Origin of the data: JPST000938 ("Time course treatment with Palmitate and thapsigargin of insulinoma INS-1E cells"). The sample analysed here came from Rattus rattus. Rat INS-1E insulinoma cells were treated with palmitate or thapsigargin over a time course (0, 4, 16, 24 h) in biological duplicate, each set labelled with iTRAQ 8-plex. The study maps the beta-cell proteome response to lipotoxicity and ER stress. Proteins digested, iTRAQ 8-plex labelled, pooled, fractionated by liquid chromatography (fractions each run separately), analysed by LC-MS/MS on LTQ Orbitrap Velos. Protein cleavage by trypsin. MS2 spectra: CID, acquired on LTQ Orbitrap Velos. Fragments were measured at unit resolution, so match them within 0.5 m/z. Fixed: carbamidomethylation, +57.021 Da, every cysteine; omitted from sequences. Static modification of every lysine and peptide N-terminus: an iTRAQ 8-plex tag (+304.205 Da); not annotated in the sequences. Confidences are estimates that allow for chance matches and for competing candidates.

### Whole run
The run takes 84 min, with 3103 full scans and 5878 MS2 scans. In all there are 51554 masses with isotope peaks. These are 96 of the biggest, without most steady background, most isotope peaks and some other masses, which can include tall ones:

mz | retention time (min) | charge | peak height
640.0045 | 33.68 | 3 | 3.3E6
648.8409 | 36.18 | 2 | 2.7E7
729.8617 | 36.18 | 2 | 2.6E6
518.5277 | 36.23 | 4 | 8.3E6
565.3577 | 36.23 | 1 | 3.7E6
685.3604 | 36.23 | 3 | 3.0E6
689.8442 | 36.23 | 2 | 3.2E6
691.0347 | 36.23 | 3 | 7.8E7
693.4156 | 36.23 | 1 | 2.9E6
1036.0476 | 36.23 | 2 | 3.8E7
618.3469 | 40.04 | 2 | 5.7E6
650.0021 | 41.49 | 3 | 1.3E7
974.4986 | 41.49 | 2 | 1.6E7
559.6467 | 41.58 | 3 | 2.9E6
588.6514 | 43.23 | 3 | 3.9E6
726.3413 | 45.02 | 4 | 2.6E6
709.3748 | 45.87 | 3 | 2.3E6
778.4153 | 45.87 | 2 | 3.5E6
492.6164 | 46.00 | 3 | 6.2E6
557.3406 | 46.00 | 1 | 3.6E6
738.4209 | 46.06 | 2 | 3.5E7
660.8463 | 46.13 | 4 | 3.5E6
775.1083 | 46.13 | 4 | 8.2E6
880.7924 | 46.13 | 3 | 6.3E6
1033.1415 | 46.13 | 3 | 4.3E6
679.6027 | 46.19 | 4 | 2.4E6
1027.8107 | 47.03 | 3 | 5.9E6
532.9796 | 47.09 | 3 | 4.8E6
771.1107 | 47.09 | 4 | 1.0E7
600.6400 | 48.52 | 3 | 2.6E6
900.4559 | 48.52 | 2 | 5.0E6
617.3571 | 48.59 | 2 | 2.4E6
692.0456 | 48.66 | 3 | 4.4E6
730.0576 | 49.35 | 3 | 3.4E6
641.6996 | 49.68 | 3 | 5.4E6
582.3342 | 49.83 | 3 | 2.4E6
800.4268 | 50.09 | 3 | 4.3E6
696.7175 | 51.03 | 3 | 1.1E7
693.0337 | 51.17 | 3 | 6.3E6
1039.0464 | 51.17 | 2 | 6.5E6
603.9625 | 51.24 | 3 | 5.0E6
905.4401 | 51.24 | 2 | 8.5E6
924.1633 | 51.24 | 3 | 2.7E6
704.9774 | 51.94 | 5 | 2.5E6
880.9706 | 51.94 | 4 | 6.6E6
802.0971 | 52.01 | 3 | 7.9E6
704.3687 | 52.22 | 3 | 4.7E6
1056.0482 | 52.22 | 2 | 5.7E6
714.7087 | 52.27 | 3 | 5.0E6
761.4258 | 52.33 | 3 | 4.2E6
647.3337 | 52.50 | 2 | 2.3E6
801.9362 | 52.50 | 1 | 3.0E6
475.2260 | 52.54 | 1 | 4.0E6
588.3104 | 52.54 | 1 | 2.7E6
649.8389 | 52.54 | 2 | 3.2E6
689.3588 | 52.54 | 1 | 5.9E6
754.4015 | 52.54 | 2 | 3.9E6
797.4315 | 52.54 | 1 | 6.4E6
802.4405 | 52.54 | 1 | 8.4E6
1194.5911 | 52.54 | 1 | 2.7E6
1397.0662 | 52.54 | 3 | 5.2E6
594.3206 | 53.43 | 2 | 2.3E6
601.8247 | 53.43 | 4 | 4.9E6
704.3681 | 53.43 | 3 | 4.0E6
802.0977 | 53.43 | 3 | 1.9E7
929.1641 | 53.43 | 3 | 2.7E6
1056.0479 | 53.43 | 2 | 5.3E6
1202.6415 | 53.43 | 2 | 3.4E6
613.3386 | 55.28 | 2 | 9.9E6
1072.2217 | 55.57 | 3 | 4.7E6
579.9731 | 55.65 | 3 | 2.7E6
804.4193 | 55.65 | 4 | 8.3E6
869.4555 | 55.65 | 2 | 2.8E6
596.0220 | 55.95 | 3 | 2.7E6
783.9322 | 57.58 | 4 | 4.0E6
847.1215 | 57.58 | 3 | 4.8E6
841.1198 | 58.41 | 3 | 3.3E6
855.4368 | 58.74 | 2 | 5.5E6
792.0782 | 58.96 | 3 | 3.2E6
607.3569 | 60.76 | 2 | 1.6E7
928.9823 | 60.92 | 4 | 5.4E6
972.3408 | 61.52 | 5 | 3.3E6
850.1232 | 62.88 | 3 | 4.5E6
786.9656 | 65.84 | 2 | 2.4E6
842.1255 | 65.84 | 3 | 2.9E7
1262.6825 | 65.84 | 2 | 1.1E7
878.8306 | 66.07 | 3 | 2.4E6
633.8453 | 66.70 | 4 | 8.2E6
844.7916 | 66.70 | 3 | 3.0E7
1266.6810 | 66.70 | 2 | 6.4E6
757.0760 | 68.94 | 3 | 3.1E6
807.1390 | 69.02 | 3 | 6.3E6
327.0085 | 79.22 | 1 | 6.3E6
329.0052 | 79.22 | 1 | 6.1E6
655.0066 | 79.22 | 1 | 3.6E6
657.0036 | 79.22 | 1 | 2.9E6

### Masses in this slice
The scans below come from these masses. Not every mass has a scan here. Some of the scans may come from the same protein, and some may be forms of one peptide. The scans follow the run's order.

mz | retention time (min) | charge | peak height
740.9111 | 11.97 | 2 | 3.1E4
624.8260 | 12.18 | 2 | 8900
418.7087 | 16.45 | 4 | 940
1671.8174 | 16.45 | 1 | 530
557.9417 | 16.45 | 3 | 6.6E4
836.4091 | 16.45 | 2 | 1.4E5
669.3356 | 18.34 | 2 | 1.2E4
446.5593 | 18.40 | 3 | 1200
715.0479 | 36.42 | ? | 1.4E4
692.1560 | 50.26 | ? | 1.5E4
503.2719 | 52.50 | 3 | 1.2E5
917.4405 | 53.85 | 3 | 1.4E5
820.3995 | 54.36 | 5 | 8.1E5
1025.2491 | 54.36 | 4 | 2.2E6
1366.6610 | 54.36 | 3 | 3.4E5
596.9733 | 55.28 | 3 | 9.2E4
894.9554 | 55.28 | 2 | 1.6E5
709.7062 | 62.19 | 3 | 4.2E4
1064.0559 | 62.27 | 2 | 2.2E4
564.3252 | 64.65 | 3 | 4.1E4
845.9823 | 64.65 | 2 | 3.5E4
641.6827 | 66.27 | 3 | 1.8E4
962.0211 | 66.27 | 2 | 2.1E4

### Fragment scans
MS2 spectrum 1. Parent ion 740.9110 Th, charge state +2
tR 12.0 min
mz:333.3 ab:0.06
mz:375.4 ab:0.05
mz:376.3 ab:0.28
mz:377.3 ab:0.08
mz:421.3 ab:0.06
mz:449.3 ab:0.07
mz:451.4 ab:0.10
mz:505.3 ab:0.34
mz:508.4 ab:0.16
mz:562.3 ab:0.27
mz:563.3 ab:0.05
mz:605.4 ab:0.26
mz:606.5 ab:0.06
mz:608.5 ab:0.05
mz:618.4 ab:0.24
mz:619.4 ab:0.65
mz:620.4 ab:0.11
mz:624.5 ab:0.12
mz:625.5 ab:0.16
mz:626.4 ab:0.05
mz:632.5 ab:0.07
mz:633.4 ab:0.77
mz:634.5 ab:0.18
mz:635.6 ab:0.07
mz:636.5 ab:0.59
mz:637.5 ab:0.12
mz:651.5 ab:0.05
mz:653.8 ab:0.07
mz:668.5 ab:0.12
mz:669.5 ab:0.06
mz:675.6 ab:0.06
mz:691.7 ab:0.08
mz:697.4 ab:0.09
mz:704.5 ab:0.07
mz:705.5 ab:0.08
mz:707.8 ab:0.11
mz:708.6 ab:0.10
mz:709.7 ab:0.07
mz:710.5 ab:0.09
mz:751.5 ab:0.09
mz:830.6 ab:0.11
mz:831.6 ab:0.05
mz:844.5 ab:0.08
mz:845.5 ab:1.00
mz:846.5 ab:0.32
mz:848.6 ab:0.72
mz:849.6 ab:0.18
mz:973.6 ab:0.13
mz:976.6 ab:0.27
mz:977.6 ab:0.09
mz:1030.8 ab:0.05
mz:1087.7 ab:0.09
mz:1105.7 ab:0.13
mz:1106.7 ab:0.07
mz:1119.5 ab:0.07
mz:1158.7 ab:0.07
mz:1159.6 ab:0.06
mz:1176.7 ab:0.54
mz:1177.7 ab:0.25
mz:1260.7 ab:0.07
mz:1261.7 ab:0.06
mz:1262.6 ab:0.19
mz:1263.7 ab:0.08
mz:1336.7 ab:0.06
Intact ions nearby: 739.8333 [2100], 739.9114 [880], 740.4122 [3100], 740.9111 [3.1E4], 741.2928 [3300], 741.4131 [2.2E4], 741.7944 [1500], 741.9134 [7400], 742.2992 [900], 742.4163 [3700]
Assignments: 451.4: y1 +K, 508.4: y2 +G, 636.5: y3 +Q, 751.5: y4 +N(+0.98), 848.6: y5 +P, 976.6: y7 +GA, 1105.7: y8 +E, 376.3: b1 +A, 505.3: b2 +E, 562.3: b3 +G, 633.4: b4 +A, 845.5: b6 +PN(+0.98), 973.6: b7 +Q, 618.4: y3-H2O, 619.4: y3-NH3, 830.6: y5-H2O, 1087.7: y8-H2O, 605.4: a4, 377.3: b1+i, 563.3: b3+i, 620.4: y3-NH3+i, 634.5: b4+i, 637.5: y3+i, 831.6: y5-H2O+i, 846.5: b6+i, 849.6: y5+i, 977.6: y7+i, 1106.7: y8+i
Best hit: AEGAPN(+0.98)QGK
Probability correct: 98%

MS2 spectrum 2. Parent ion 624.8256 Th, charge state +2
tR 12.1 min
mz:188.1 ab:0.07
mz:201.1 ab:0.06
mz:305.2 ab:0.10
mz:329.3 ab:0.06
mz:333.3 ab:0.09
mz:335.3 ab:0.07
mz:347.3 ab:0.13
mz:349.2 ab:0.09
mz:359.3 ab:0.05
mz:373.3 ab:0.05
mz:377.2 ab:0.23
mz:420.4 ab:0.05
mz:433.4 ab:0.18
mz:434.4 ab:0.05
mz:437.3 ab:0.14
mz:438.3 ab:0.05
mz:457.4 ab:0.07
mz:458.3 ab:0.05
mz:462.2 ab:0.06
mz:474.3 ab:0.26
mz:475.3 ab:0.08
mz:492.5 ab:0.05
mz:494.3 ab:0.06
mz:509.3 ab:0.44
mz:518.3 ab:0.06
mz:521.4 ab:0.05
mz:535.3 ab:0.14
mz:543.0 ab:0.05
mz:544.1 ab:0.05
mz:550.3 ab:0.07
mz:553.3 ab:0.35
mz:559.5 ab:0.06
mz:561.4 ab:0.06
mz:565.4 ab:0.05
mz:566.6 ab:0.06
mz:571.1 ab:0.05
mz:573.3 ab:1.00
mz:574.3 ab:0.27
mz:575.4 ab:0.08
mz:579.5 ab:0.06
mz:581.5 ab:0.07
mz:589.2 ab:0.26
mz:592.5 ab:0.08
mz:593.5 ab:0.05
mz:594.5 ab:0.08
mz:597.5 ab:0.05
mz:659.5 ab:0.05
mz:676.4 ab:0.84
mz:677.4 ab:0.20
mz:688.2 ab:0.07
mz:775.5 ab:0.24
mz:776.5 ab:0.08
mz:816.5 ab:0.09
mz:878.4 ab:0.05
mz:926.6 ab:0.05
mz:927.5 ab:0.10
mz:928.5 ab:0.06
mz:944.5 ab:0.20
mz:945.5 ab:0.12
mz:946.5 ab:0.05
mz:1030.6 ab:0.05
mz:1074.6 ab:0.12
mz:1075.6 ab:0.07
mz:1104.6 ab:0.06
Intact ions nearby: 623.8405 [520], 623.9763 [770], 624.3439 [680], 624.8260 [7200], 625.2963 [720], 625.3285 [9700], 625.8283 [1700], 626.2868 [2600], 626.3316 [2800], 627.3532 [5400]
Assignments: 377.2: y3 +SDR, 474.3: y4 +P, 573.3: y5 +V, 816.5: y7 +QD, 433.4: b1 +Q, 561.4: b2 +Q, 676.4: b3 +D, 775.5: b4 +V, 1074.6: b7 +PSD, 359.3: y3-H2O, 659.5: b3-NH3, 434.4: b1+i, 475.3: y4+i, 574.3: y5+i, 677.4: b3+i, 776.5: b4+i, 1075.6: b7+i
Best hit: QQDVPSDR
Probability correct: 99%

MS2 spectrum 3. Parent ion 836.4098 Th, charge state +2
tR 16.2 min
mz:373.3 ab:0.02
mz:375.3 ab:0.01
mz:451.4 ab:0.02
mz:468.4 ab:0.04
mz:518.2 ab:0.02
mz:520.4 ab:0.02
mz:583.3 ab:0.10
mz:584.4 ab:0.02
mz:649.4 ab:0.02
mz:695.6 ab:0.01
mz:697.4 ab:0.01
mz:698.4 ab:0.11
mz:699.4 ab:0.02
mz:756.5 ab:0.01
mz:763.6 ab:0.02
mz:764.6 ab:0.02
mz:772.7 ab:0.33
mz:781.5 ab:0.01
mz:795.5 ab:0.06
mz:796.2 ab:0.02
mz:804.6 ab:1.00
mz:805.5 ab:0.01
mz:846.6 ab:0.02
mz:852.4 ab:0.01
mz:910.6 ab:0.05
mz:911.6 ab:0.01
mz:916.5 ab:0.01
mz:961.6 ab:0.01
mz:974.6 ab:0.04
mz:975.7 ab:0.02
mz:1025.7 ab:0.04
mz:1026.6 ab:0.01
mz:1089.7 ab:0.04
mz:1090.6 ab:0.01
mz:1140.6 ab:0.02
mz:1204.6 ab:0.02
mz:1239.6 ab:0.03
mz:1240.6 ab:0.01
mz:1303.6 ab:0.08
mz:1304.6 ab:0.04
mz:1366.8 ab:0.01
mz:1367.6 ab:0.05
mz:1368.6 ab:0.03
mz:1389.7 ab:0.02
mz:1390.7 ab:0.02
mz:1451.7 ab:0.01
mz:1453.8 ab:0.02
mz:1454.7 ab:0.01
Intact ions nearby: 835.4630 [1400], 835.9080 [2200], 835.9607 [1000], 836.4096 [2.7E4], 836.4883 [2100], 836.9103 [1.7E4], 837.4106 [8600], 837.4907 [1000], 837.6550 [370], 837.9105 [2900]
Assignments: 451.4: y1 +K, 974.6: y6, 1204.6: y8 +DD, 468.4: b1 +Y, 583.3: b2 +D, 698.4: b3 +D, 584.4: b2+i, 699.4: b3+i, 975.7: y6+i
Best hit: YDDM(+15.99)ASAM(+15.99)K
Probability correct: 90%

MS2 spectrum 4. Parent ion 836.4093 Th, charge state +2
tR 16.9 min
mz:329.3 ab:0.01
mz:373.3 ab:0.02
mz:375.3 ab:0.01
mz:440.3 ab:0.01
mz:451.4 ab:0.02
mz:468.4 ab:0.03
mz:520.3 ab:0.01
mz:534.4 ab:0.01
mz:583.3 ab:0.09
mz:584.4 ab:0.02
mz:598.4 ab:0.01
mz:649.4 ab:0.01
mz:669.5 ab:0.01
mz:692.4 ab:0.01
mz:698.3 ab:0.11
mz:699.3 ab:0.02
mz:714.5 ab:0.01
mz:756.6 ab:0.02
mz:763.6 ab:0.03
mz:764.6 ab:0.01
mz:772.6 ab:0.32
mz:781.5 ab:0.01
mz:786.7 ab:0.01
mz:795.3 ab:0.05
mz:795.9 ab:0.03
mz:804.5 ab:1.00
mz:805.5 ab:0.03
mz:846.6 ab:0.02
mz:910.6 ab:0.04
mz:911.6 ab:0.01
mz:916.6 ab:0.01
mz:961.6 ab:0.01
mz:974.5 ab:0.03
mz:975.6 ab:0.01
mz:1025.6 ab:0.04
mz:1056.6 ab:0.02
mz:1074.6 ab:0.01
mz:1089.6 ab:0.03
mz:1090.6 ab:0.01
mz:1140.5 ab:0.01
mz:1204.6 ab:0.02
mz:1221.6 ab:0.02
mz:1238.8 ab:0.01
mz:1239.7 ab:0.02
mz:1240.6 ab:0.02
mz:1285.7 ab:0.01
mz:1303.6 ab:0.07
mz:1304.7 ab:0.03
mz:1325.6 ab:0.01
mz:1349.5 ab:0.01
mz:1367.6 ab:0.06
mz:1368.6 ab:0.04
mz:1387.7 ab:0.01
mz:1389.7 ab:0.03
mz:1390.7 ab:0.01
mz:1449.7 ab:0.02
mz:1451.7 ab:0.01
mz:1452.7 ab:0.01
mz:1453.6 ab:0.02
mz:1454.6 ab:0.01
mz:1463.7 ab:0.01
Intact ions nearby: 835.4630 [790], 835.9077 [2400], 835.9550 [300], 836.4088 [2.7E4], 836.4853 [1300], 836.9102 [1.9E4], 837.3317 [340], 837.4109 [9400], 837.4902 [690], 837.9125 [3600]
Same precursor as scan 3. Shared peaks include scan 3's b1, b2, b3, y1 and y6.
Assignments: 451.4: y1 +K, 974.5: y6, 1089.6: y7 +D, 468.4: b1 +Y, 583.3: b2 +D, 698.3: b3 +D, 584.4: b2+i, 699.3: b3+i, 975.6: y6+i, 1090.6: y7+i
Best hit: YDDM(+15.99)ASAM(+15.99)K
Probability correct: 90%

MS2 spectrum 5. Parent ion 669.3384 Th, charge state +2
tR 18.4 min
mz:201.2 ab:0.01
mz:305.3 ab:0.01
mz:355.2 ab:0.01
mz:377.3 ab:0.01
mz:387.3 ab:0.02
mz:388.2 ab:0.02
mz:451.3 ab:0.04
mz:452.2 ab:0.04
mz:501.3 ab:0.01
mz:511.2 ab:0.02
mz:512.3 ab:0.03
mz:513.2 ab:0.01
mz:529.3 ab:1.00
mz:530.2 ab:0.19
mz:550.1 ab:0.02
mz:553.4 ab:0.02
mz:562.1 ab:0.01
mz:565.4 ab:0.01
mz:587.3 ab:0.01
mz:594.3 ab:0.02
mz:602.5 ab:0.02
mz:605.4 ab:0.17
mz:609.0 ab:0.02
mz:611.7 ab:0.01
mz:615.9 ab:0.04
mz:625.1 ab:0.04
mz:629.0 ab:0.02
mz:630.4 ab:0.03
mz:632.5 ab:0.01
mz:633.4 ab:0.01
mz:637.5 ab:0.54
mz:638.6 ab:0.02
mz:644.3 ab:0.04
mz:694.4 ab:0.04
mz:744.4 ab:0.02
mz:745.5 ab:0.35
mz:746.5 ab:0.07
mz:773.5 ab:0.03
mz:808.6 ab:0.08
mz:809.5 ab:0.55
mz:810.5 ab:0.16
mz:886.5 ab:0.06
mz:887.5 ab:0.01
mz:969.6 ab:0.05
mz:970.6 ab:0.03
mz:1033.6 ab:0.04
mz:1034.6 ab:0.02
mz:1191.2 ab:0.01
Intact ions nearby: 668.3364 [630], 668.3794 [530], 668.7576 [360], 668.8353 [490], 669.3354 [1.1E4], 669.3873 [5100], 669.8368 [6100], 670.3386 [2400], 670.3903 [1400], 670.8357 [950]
Assignments: 529.3: y4, 644.3: y5 +D, 773.5: y6 +E, 387.3: y6^2, 886.5: y7 +L, 452.2: b1 +M(+15.99), 565.4: b2 +L, 694.4: b3 +E, 809.5: b4 +D, 1034.6: b6 +PQ, 511.2: y4-H2O, 512.3: y4-NH3, 513.2: y4-NH3+i, 530.2: y4+i, 810.5: b4+i, 887.5: y7+i
Best hit: M(+15.99)LEDPQER
Probability correct: 98%

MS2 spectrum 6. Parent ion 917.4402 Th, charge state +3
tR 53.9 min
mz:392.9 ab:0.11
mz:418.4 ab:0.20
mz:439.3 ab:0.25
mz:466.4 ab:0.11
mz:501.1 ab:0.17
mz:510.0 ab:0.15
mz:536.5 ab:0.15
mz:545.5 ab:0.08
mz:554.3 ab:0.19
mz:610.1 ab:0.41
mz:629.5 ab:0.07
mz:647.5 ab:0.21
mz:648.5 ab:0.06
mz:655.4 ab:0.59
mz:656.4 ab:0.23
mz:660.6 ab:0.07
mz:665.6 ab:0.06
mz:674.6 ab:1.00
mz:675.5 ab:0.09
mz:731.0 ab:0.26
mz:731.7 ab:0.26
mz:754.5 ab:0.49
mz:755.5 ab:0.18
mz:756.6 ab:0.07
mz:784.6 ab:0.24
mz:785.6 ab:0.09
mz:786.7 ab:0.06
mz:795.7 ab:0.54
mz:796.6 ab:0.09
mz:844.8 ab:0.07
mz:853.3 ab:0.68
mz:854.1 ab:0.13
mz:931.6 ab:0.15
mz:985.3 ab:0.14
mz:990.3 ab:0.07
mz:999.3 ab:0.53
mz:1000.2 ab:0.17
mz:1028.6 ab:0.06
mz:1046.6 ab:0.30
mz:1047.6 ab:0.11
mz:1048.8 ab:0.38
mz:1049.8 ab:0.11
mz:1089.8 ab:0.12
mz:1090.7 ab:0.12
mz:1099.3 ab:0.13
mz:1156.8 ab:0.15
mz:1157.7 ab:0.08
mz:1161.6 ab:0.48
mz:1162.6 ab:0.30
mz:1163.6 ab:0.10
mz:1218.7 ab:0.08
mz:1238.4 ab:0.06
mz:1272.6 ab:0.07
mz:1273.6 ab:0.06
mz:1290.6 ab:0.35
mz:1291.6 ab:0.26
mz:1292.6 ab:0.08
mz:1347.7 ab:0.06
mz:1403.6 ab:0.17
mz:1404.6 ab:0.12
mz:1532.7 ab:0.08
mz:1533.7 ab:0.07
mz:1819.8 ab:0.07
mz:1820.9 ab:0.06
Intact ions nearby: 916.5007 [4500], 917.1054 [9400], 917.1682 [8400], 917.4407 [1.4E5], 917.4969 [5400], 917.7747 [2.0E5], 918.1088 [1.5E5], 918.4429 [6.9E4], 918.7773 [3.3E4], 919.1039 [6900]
Assignments: 439.3: y3 +YTR, 554.3: y4 +D, 655.4: y5 +T, 754.5: y6 +V, 1046.6: y8 +EY, 1161.6: y9 +D, 1290.6: y10 +E, 1403.6: y11 +L, 1532.7: y12 +E, 1819.8: y15 +SAE, 418.4: b1 +I, 647.5: b3 +TQ, 784.6: b4 +H, 392.9: b4^2, 931.6: b5 +F, 466.4: b5^2, 510.0: b6^2 +S, 545.5: b7^2 +A, 1218.7: b8 +E, 610.1: b8^2, 1347.7: b9 +E, 674.6: b9^2, 731.0: b10^2 +L, 795.7: b11^2 +E, 853.3: b12^2 +D, 999.3: b14^2 +EY, 1048.8: b15^2 +V, 1099.3: b16^2 +T, 1156.8: b17^2 +D, 1238.4: b18^2 +Y, 1028.6: y8-H2O, 1272.6: y10-H2O, 629.5: b3-H2O, 990.3: b14-H2O^2, 648.5: b3+i, 656.4: y5+i, 755.5: y6+i, 785.6: b4+i, 1047.6: y8+i, 1162.6: y9+i, 1291.6: y10+i, 1404.6: y11+i, 1533.7: y12+i, 1820.9: y15+i
Best hit: ITQHFSAEELEDEYVTDYTR
Probability correct: 99%

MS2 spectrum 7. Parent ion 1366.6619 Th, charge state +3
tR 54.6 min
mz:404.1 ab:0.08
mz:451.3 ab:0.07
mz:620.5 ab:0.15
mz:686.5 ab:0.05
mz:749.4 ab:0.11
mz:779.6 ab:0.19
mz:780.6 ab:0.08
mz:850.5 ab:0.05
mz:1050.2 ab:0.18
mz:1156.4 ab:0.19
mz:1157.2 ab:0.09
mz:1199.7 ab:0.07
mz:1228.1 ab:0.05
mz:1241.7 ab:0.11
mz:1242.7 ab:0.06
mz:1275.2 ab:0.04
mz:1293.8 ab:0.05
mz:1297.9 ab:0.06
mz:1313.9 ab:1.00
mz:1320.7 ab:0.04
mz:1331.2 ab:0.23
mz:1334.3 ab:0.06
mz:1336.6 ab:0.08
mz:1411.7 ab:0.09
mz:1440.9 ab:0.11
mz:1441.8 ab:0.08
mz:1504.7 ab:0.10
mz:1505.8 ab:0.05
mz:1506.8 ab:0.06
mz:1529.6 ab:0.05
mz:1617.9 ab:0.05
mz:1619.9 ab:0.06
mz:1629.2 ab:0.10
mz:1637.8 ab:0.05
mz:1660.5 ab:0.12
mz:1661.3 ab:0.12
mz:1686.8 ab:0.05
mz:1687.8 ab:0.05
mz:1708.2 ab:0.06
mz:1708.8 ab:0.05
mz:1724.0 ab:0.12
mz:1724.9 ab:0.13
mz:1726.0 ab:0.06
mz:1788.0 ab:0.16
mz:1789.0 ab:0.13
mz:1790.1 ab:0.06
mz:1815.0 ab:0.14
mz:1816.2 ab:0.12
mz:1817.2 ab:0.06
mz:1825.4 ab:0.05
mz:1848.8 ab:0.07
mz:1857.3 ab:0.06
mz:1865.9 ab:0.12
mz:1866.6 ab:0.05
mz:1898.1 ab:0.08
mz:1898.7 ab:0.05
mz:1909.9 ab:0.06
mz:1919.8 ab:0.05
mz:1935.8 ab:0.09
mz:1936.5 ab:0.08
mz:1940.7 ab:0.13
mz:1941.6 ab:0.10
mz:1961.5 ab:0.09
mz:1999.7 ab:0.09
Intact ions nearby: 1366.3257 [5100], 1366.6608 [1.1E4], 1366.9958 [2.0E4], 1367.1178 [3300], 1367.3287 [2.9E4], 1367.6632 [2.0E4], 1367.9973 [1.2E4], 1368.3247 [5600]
Assignments: 451.3: y1 +K, 779.6: y4 +SQI, 1199.7: y8, 1504.7: y11 +FGT, 1617.9: y12 +I, 1788.0: y14 +GL, 620.5: b3 +VTD, 749.4: b4 +E, 850.5: b5 +T, 1686.8: b13, 1815.0: b14 +Q, 1050.2: b16^2 +FH, 1156.4: b18^2 +PD, 1297.9: b21^2 +GLI, 1529.6: b26^2, 1660.5: b28^2 +M(+15.99)D, 1336.6: b10-H2O, 780.6: y4+i, 1505.8: y11+i, 1687.8: b13+i, 1789.0: y14+i, 1816.2: b14+i
Best hit: VTDETSGCSLTCAQFHPDGLIFGTGTM(+15.99)DSQIK
Probability correct: 99%

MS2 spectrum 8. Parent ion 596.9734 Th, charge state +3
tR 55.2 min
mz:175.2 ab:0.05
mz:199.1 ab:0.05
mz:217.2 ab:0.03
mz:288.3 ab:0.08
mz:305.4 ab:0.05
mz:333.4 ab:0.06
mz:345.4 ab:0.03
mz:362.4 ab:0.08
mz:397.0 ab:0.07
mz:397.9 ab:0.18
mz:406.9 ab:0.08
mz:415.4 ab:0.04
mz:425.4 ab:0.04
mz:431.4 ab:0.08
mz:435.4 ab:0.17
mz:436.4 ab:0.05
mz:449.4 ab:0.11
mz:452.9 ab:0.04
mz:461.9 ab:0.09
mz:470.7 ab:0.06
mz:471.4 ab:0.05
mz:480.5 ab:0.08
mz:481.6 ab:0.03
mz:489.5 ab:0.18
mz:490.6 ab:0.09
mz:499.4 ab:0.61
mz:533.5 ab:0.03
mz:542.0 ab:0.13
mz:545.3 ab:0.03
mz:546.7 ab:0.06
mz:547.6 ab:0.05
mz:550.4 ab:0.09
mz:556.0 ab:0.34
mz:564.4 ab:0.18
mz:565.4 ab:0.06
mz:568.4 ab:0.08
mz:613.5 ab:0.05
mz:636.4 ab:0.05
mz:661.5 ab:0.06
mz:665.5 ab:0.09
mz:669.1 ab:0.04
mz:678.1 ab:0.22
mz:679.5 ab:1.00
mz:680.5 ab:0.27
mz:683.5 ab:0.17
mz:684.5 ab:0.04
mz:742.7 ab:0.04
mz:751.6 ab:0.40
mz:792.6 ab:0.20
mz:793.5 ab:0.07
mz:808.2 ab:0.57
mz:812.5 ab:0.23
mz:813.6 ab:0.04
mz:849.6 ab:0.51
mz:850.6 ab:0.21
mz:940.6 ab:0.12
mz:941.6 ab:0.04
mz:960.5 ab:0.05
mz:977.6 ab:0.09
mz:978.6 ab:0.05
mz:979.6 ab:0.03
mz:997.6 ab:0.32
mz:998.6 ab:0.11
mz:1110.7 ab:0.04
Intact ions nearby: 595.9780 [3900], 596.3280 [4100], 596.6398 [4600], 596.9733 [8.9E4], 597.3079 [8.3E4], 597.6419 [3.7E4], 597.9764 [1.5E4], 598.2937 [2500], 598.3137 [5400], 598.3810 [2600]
Assignments: 175.2: y1 +R, 288.3: y2 +L, 435.4: y3 +F, 564.4: y4 +E, 679.5: y5 +N(+0.98), 792.6: y6 +I, 397.0: y6^2, 849.6: y7 +G, 425.4: y7^2, 977.6: y8 +Q, 489.5: y8^2, 362.4: b1 +G, 449.4: b2 +S, 683.5: b4 +FS, 812.5: b5 +E, 940.6: b6 +Q, 997.6: b7 +G, 499.4: b7^2, 1110.7: b8 +I, 556.0: b8^2, 613.5: b9^2 +N(+0.98), 678.1: b10^2 +E, 751.6: b11^2 +F, 808.2: b12^2 +L, 661.5: y5-H2O, 960.5: y8-NH3, 480.5: y8-H2O^2, 431.4: b2-H2O, 665.5: b4-H2O, 461.9: b6-H2O^2, 669.1: b10-H2O^2, 568.4: a3, 436.4: y3+i, 565.4: y4+i, 680.5: y5+i, 684.5: b4+i, 793.5: y6+i, 813.6: b5+i, 850.6: y7+i, 941.6: b6+i, 978.6: y8+i, 998.6: b7+i
Best hit: GSFSEQGIN(+0.98)EFLR
Probability correct: 99%

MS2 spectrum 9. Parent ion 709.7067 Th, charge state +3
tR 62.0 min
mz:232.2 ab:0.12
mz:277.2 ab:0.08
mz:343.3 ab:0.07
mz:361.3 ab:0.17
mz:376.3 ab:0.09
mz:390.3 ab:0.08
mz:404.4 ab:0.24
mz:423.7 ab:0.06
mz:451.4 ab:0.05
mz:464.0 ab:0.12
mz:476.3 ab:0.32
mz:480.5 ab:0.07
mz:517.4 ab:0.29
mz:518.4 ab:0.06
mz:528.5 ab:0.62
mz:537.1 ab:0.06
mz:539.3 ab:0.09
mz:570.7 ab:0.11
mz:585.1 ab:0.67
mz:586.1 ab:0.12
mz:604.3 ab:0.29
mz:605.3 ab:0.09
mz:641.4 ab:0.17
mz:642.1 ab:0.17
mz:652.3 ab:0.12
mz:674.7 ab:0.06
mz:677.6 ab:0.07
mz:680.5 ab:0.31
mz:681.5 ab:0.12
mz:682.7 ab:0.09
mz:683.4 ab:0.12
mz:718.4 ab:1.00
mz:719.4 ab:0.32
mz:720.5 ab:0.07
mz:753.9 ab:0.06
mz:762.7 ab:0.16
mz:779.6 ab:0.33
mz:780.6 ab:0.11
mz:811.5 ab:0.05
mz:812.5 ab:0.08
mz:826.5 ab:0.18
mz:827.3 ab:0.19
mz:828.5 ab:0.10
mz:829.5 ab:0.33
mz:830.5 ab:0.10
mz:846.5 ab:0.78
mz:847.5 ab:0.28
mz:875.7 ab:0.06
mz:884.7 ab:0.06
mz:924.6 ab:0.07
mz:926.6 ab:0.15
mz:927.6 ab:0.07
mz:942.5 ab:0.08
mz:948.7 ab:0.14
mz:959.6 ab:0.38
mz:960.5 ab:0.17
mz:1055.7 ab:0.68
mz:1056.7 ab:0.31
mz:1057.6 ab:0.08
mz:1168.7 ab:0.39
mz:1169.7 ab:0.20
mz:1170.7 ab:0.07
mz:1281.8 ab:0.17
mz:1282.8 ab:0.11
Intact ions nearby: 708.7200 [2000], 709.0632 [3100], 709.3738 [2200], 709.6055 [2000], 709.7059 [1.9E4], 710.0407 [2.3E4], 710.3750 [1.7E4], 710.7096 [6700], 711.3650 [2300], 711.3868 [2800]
Assignments: 232.2: y2 +GR, 361.3: y3 +E, 476.3: y4 +D, 604.3: y5 +Q, 718.4: y6 +N, 846.5: y7 +Q, 423.7: y7^2, 959.6: y8 +L, 480.5: y8^2, 537.1: y9^2 +L, 404.4: b1 +V, 517.4: b2 +L, 680.5: b3 +Y, 779.6: b4 +V, 390.3: b4^2, 926.6: b5 +M(+15.99), 464.0: b5^2, 1055.7: b6 +E, 1168.7: b7 +L, 585.1: b7^2, 1281.8: b8 +L, 641.4: b8^2, 762.7: b10^2 +QN, 826.5: b11^2 +Q, 948.7: b13^2 +DE, 343.3: y3-H2O, 942.5: y8-NH3, 376.3: a1, 518.4: b2+i, 605.3: y5+i, 681.5: b3+i, 719.4: y6+i, 780.6: b4+i, 847.5: y7+i, 927.6: b5+i, 960.5: y8+i, 1056.7: b6+i, 1169.7: b7+i, 1282.8: b8+i
Best hit: VLYVM(+15.99)ELLQNQDEGR
Probability correct: 99%

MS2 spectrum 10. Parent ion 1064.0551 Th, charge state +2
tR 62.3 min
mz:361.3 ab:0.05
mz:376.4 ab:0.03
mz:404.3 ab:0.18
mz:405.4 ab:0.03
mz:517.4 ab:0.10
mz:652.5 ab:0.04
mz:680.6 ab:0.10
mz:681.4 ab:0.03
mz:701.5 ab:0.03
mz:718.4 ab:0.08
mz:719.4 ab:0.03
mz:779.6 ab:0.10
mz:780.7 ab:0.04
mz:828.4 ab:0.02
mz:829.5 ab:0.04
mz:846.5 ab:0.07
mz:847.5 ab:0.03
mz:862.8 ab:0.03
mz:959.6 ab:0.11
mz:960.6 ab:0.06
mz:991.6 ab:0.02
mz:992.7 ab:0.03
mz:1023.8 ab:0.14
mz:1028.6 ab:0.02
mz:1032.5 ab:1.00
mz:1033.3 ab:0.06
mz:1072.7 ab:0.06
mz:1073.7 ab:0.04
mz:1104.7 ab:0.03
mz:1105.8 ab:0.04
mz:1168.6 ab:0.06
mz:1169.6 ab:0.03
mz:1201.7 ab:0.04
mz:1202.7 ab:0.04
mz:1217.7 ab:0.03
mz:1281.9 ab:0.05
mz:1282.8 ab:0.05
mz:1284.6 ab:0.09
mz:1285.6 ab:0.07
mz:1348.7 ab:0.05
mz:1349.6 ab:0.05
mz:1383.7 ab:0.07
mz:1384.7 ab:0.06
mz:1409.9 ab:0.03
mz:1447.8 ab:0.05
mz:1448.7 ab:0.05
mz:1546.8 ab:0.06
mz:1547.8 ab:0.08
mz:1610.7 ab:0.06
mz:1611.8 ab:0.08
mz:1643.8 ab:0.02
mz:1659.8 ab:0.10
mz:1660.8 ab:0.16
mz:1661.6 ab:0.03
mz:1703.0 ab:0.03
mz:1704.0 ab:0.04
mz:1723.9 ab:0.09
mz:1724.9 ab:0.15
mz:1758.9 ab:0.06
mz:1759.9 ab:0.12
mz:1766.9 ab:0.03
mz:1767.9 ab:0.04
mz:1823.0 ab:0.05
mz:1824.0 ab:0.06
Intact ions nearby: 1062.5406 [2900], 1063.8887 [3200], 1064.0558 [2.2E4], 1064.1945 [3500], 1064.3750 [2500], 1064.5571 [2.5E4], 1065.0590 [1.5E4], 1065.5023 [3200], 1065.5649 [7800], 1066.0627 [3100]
Same neutral mass as scan 9, at another charge and at about the same time. Recurring here: that scan's b3, b4, b7, b8, y3, y6, y7 and y8.
Assignments: 361.3: y3 +EGR, 718.4: y6 +NQD, 846.5: y7 +Q, 959.6: y8 +L, 1072.7: y9 +L, 1201.7: y10 +E, 1348.7: y11 +M(+15.99), 1447.8: y12 +V, 1723.9: y14 +LY, 862.8: y14^2, 404.3: b1 +V, 517.4: b2 +L, 680.6: b3 +Y, 779.6: b4 +V, 1168.6: b7 +M(+15.99)EL, 1281.9: b8 +L, 1409.9: b9 +Q, 701.5: y6-NH3, 828.4: y7-H2O, 829.5: y7-NH3, 376.4: a1, 652.5: a3, 405.4: b1+i, 681.4: b3+i, 719.4: y6+i, 780.7: b4+i, 847.5: y7+i, 960.6: y8+i, 1073.7: y9+i, 1169.6: b7+i, 1202.7: y10+i, 1282.8: b8+i, 1349.6: y11+i, 1448.7: y12+i
Best hit: VLYVM(+15.99)ELLQNQDEGR
Probability correct: 99%

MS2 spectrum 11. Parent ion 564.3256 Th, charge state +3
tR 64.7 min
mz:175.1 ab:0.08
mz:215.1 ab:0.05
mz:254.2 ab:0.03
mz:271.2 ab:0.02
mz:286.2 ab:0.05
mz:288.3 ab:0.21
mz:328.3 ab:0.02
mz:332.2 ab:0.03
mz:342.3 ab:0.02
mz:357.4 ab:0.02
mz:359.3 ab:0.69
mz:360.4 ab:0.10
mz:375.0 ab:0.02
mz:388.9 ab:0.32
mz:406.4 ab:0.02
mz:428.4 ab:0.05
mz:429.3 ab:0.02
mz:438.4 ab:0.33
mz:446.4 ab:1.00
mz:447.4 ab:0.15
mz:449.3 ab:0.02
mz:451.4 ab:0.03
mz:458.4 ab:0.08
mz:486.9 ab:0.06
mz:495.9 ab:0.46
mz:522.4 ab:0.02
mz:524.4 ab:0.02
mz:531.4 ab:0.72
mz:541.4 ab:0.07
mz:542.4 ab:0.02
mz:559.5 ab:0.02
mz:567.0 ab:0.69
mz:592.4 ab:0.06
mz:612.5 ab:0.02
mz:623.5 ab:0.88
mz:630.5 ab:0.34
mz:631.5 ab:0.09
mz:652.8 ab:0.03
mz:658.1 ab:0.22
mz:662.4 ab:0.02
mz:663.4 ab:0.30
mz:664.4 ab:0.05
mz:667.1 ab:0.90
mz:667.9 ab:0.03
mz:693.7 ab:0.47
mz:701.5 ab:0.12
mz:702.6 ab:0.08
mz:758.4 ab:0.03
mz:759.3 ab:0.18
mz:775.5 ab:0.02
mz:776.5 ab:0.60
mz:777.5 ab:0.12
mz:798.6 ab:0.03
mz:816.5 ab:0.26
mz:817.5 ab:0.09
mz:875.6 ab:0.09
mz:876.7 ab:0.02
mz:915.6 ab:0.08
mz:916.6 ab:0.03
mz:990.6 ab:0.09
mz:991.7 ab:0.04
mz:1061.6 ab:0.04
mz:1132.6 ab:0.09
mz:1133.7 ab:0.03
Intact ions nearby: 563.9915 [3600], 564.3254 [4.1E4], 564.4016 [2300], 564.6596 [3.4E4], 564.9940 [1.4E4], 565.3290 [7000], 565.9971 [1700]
Assignments: 175.1: y1 +R, 288.3: y2 +L, 359.3: y3 +A, 446.4: y4 +S, 559.5: y5 +L, 630.5: y6 +A, 701.5: y7 +A, 816.5: y8 +D, 915.6: y9 +V, 458.4: y9^2, 406.4: b1 +T, 592.4: b3 +GE, 663.4: b4 +A, 776.5: b5 +I, 388.9: b5^2, 875.6: b6 +V, 438.4: b6^2, 990.6: b7 +D, 495.9: b7^2, 1061.6: b8 +A, 531.4: b8^2, 1132.6: b9 +A, 567.0: b9^2, 623.5: b10^2 +L, 667.1: b11^2 +S, 759.3: b13^2 +AL, 271.2: y2-NH3, 428.4: y4-H2O, 612.5: y6-H2O, 449.3: y9-H2O^2, 486.9: b7-H2O^2, 522.4: b8-H2O^2, 658.1: b11-H2O^2, 693.7: b12-H2O^2, 360.4: y3+i, 447.4: y4+i, 631.5: y6+i, 664.4: b4+i, 777.5: b5+i, 817.5: y8+i, 876.7: b6+i, 916.6: y9+i, 991.7: b7+i, 1133.7: b9+i
Best hit: TGEAIVDAALSALR
Probability correct: 99%

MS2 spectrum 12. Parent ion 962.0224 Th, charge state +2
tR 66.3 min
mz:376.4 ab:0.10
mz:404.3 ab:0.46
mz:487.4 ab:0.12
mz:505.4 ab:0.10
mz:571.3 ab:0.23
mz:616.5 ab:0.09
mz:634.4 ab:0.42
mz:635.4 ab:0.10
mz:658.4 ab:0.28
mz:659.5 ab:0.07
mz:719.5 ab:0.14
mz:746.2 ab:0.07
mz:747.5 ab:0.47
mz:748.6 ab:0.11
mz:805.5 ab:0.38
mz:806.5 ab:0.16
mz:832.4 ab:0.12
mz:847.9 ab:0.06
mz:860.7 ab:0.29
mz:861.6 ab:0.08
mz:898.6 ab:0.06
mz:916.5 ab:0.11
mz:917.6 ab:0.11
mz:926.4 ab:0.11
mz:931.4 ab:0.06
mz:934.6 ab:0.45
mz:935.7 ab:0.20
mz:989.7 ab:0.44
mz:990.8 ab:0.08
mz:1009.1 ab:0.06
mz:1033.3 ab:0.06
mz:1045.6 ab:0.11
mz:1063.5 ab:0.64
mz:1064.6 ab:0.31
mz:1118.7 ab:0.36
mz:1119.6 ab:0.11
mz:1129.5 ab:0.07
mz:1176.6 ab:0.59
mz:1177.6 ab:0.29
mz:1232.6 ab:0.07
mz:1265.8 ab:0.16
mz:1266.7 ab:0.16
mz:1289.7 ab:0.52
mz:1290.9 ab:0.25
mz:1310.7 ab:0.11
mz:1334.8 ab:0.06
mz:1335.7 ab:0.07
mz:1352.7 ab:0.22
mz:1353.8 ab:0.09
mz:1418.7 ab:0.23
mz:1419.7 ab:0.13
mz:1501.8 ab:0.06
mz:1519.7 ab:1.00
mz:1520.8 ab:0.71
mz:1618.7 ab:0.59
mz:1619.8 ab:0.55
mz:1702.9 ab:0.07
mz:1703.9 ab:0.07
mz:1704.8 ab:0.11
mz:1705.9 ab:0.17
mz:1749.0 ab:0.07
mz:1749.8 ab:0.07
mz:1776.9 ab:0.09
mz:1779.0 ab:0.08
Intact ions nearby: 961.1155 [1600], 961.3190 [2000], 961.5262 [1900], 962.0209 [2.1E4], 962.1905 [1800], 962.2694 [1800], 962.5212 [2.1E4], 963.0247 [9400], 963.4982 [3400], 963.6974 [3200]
Assignments: 571.3: y5, 658.4: y6 +S, 805.5: y7 +F, 934.6: y8 +E, 1063.5: y9 +E, 1176.6: y10 +L, 1289.7: y11 +L, 1418.7: y12 +E, 1519.7: y13 +T, 404.3: b1 +V, 505.4: b2 +T, 634.4: b3 +E, 747.5: b4 +L, 860.7: b5 +L, 989.7: b6 +E, 1118.7: b7 +E, 1265.8: b8 +F, 1352.7: b9 +S, 1749.0: b13, 916.5: y8-H2O, 1501.8: y13-H2O, 487.4: b2-H2O, 616.5: b3-H2O, 1334.8: b9-H2O, 1335.7: b9-NH3, 376.4: a1, 719.5: a4, 635.4: b3+i, 659.5: y6+i, 748.6: b4+i, 806.5: y7+i, 861.6: b5+i, 935.7: y8+i, 990.8: b6+i, 1064.6: y9+i, 1119.6: b7+i, 1177.6: y10+i, 1266.7: b8+i, 1290.9: y11+i, 1353.8: b9+i, 1419.7: y12+i
Best hit: VTELLEEFSPAVER
Probability correct: 99%

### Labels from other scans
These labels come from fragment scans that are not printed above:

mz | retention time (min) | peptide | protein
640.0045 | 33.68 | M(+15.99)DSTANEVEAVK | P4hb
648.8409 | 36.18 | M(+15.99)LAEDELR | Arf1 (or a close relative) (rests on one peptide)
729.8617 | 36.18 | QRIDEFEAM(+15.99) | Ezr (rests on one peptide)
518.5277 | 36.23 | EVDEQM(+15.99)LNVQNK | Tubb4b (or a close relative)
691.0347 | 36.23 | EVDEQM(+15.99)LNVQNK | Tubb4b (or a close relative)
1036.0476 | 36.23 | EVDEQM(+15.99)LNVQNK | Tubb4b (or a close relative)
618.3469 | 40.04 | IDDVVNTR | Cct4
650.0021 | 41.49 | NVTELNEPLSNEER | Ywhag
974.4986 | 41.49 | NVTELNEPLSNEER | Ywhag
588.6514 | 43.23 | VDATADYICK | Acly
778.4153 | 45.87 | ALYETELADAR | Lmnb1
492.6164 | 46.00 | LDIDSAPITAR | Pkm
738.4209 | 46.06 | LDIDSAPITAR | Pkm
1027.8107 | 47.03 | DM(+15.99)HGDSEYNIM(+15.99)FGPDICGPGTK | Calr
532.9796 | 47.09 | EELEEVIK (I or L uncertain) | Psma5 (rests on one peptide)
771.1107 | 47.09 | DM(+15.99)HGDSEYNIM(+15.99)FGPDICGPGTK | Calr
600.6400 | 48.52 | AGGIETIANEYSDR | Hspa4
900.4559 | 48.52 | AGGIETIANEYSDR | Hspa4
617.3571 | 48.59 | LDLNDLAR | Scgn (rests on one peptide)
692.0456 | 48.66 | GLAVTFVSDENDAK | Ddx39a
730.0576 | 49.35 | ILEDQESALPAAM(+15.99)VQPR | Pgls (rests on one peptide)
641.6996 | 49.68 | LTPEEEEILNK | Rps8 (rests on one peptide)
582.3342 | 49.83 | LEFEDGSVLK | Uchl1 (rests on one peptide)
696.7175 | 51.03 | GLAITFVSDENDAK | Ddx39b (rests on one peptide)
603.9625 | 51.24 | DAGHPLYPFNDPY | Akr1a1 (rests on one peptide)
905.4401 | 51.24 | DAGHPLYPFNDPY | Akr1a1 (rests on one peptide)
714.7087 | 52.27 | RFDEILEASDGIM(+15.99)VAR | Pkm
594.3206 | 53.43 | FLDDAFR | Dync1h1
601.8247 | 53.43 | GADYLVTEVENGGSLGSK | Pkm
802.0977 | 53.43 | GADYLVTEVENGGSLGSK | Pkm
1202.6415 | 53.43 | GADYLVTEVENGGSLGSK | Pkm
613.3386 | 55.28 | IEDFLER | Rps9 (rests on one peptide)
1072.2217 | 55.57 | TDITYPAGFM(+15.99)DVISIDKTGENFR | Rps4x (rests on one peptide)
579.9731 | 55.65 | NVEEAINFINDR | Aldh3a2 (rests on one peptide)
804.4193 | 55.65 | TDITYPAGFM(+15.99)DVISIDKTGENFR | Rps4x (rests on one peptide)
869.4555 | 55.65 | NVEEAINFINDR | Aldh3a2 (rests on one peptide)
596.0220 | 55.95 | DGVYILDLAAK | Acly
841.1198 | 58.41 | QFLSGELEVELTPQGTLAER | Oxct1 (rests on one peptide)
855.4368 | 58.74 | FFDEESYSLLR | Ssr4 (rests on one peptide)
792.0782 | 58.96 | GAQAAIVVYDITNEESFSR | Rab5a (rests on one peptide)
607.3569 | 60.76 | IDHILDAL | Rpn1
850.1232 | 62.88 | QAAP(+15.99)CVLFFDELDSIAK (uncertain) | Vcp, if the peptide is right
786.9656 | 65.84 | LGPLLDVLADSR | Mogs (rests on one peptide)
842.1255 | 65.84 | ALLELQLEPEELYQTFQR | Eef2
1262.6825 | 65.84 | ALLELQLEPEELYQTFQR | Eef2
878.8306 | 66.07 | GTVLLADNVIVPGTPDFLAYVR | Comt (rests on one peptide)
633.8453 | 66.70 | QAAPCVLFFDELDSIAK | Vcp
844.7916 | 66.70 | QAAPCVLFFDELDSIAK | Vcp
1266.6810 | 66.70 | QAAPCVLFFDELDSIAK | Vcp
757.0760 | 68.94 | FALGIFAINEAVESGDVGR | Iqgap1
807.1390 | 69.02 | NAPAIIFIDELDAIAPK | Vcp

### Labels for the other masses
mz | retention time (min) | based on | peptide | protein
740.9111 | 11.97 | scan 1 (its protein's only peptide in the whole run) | AEGAPN(+0.98)QGK | Rrbp1 (rests on one peptide)
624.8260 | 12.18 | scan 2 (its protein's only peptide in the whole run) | QQDVPSDR | Tsc1 (rests on one peptide)
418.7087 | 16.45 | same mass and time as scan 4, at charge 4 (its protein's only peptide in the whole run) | YDDM(+15.99)ASAM(+15.99)K | Ywhah (rests on one peptide)
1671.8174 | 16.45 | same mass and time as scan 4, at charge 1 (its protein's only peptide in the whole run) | YDDM(+15.99)ASAM(+15.99)K | Ywhah (rests on one peptide)
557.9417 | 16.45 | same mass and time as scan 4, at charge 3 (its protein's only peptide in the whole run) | YDDM(+15.99)ASAM(+15.99)K | Ywhah (rests on one peptide)
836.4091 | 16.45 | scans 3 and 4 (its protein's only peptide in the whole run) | YDDM(+15.99)ASAM(+15.99)K | Ywhah (rests on one peptide)
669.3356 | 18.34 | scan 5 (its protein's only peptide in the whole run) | M(+15.99)LEDPQER | Ddx23 (rests on one peptide)
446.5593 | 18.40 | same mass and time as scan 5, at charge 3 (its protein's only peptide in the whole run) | M(+15.99)LEDPQER | Ddx23 (rests on one peptide)
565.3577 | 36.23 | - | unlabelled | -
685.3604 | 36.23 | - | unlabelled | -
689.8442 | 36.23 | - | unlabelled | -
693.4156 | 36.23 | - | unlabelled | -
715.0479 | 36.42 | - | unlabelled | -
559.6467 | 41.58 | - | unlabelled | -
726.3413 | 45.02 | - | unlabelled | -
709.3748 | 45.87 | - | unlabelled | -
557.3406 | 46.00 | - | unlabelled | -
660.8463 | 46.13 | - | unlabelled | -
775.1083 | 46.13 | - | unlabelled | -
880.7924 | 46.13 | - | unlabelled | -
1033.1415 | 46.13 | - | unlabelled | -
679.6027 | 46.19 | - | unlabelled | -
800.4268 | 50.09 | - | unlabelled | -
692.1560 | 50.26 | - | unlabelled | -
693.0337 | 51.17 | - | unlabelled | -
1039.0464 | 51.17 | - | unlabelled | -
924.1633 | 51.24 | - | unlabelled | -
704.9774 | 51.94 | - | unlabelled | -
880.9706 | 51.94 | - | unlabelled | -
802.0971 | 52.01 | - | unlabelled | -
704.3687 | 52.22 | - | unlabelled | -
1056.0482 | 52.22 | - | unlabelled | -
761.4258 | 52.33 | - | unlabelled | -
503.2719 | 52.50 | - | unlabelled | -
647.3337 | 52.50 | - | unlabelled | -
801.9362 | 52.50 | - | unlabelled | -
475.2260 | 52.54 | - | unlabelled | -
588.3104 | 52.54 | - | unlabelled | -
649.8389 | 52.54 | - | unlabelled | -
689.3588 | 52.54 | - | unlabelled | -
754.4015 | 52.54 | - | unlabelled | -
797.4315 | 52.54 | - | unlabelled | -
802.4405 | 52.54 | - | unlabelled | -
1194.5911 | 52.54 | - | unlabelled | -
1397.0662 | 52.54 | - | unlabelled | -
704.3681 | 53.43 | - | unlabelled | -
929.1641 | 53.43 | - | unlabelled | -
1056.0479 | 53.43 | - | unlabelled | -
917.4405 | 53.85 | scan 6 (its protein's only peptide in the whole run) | ITQHFSAEELEDEYVTDYTR | Pclo (rests on one peptide)
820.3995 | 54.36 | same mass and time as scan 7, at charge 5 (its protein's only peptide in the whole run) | VTDETSGCSLTCAQFHPDGLIFGTGTM(+15.99)DSQIK | Prpf19 (rests on one peptide)
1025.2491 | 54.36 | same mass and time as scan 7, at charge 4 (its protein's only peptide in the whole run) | VTDETSGCSLTCAQFHPDGLIFGTGTM(+15.99)DSQIK | Prpf19 (rests on one peptide)
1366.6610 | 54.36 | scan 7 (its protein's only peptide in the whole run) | VTDETSGCSLTCAQFHPDGLIFGTGTM(+15.99)DSQIK | Prpf19 (rests on one peptide)
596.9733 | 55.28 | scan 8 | GSFSEQGIN(+0.98)EFLR | Pdia6
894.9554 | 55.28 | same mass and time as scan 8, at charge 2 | GSFSEQGIN(+0.98)EFLR | Pdia6
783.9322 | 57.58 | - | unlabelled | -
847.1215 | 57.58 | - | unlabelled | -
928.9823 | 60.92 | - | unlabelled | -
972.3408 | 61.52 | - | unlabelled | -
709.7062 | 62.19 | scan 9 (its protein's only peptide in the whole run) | VLYVM(+15.99)ELLQNQDEGR | Edc4 (rests on one peptide)
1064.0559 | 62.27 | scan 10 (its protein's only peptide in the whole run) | VLYVM(+15.99)ELLQNQDEGR | Edc4 (rests on one peptide)
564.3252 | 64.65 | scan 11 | TGEAIVDAALSALR | Pdia6
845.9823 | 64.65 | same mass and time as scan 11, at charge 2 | TGEAIVDAALSALR | Pdia6
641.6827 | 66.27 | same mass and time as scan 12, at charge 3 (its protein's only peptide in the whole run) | VTELLEEFSPAVER | Poli (rests on one peptide)
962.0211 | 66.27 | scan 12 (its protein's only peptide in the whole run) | VTELLEEFSPAVER | Poli (rests on one peptide)
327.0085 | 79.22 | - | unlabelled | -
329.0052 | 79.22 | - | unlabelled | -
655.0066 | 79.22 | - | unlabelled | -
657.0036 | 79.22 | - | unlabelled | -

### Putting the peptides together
- Scans 8 and 11: 2 peptides of Protein disulfide-isomerase A6 (Pdia6, Q63081, Rattus norvegicus). These scans cover residues 119-132 and 374-386 of its 440 residues.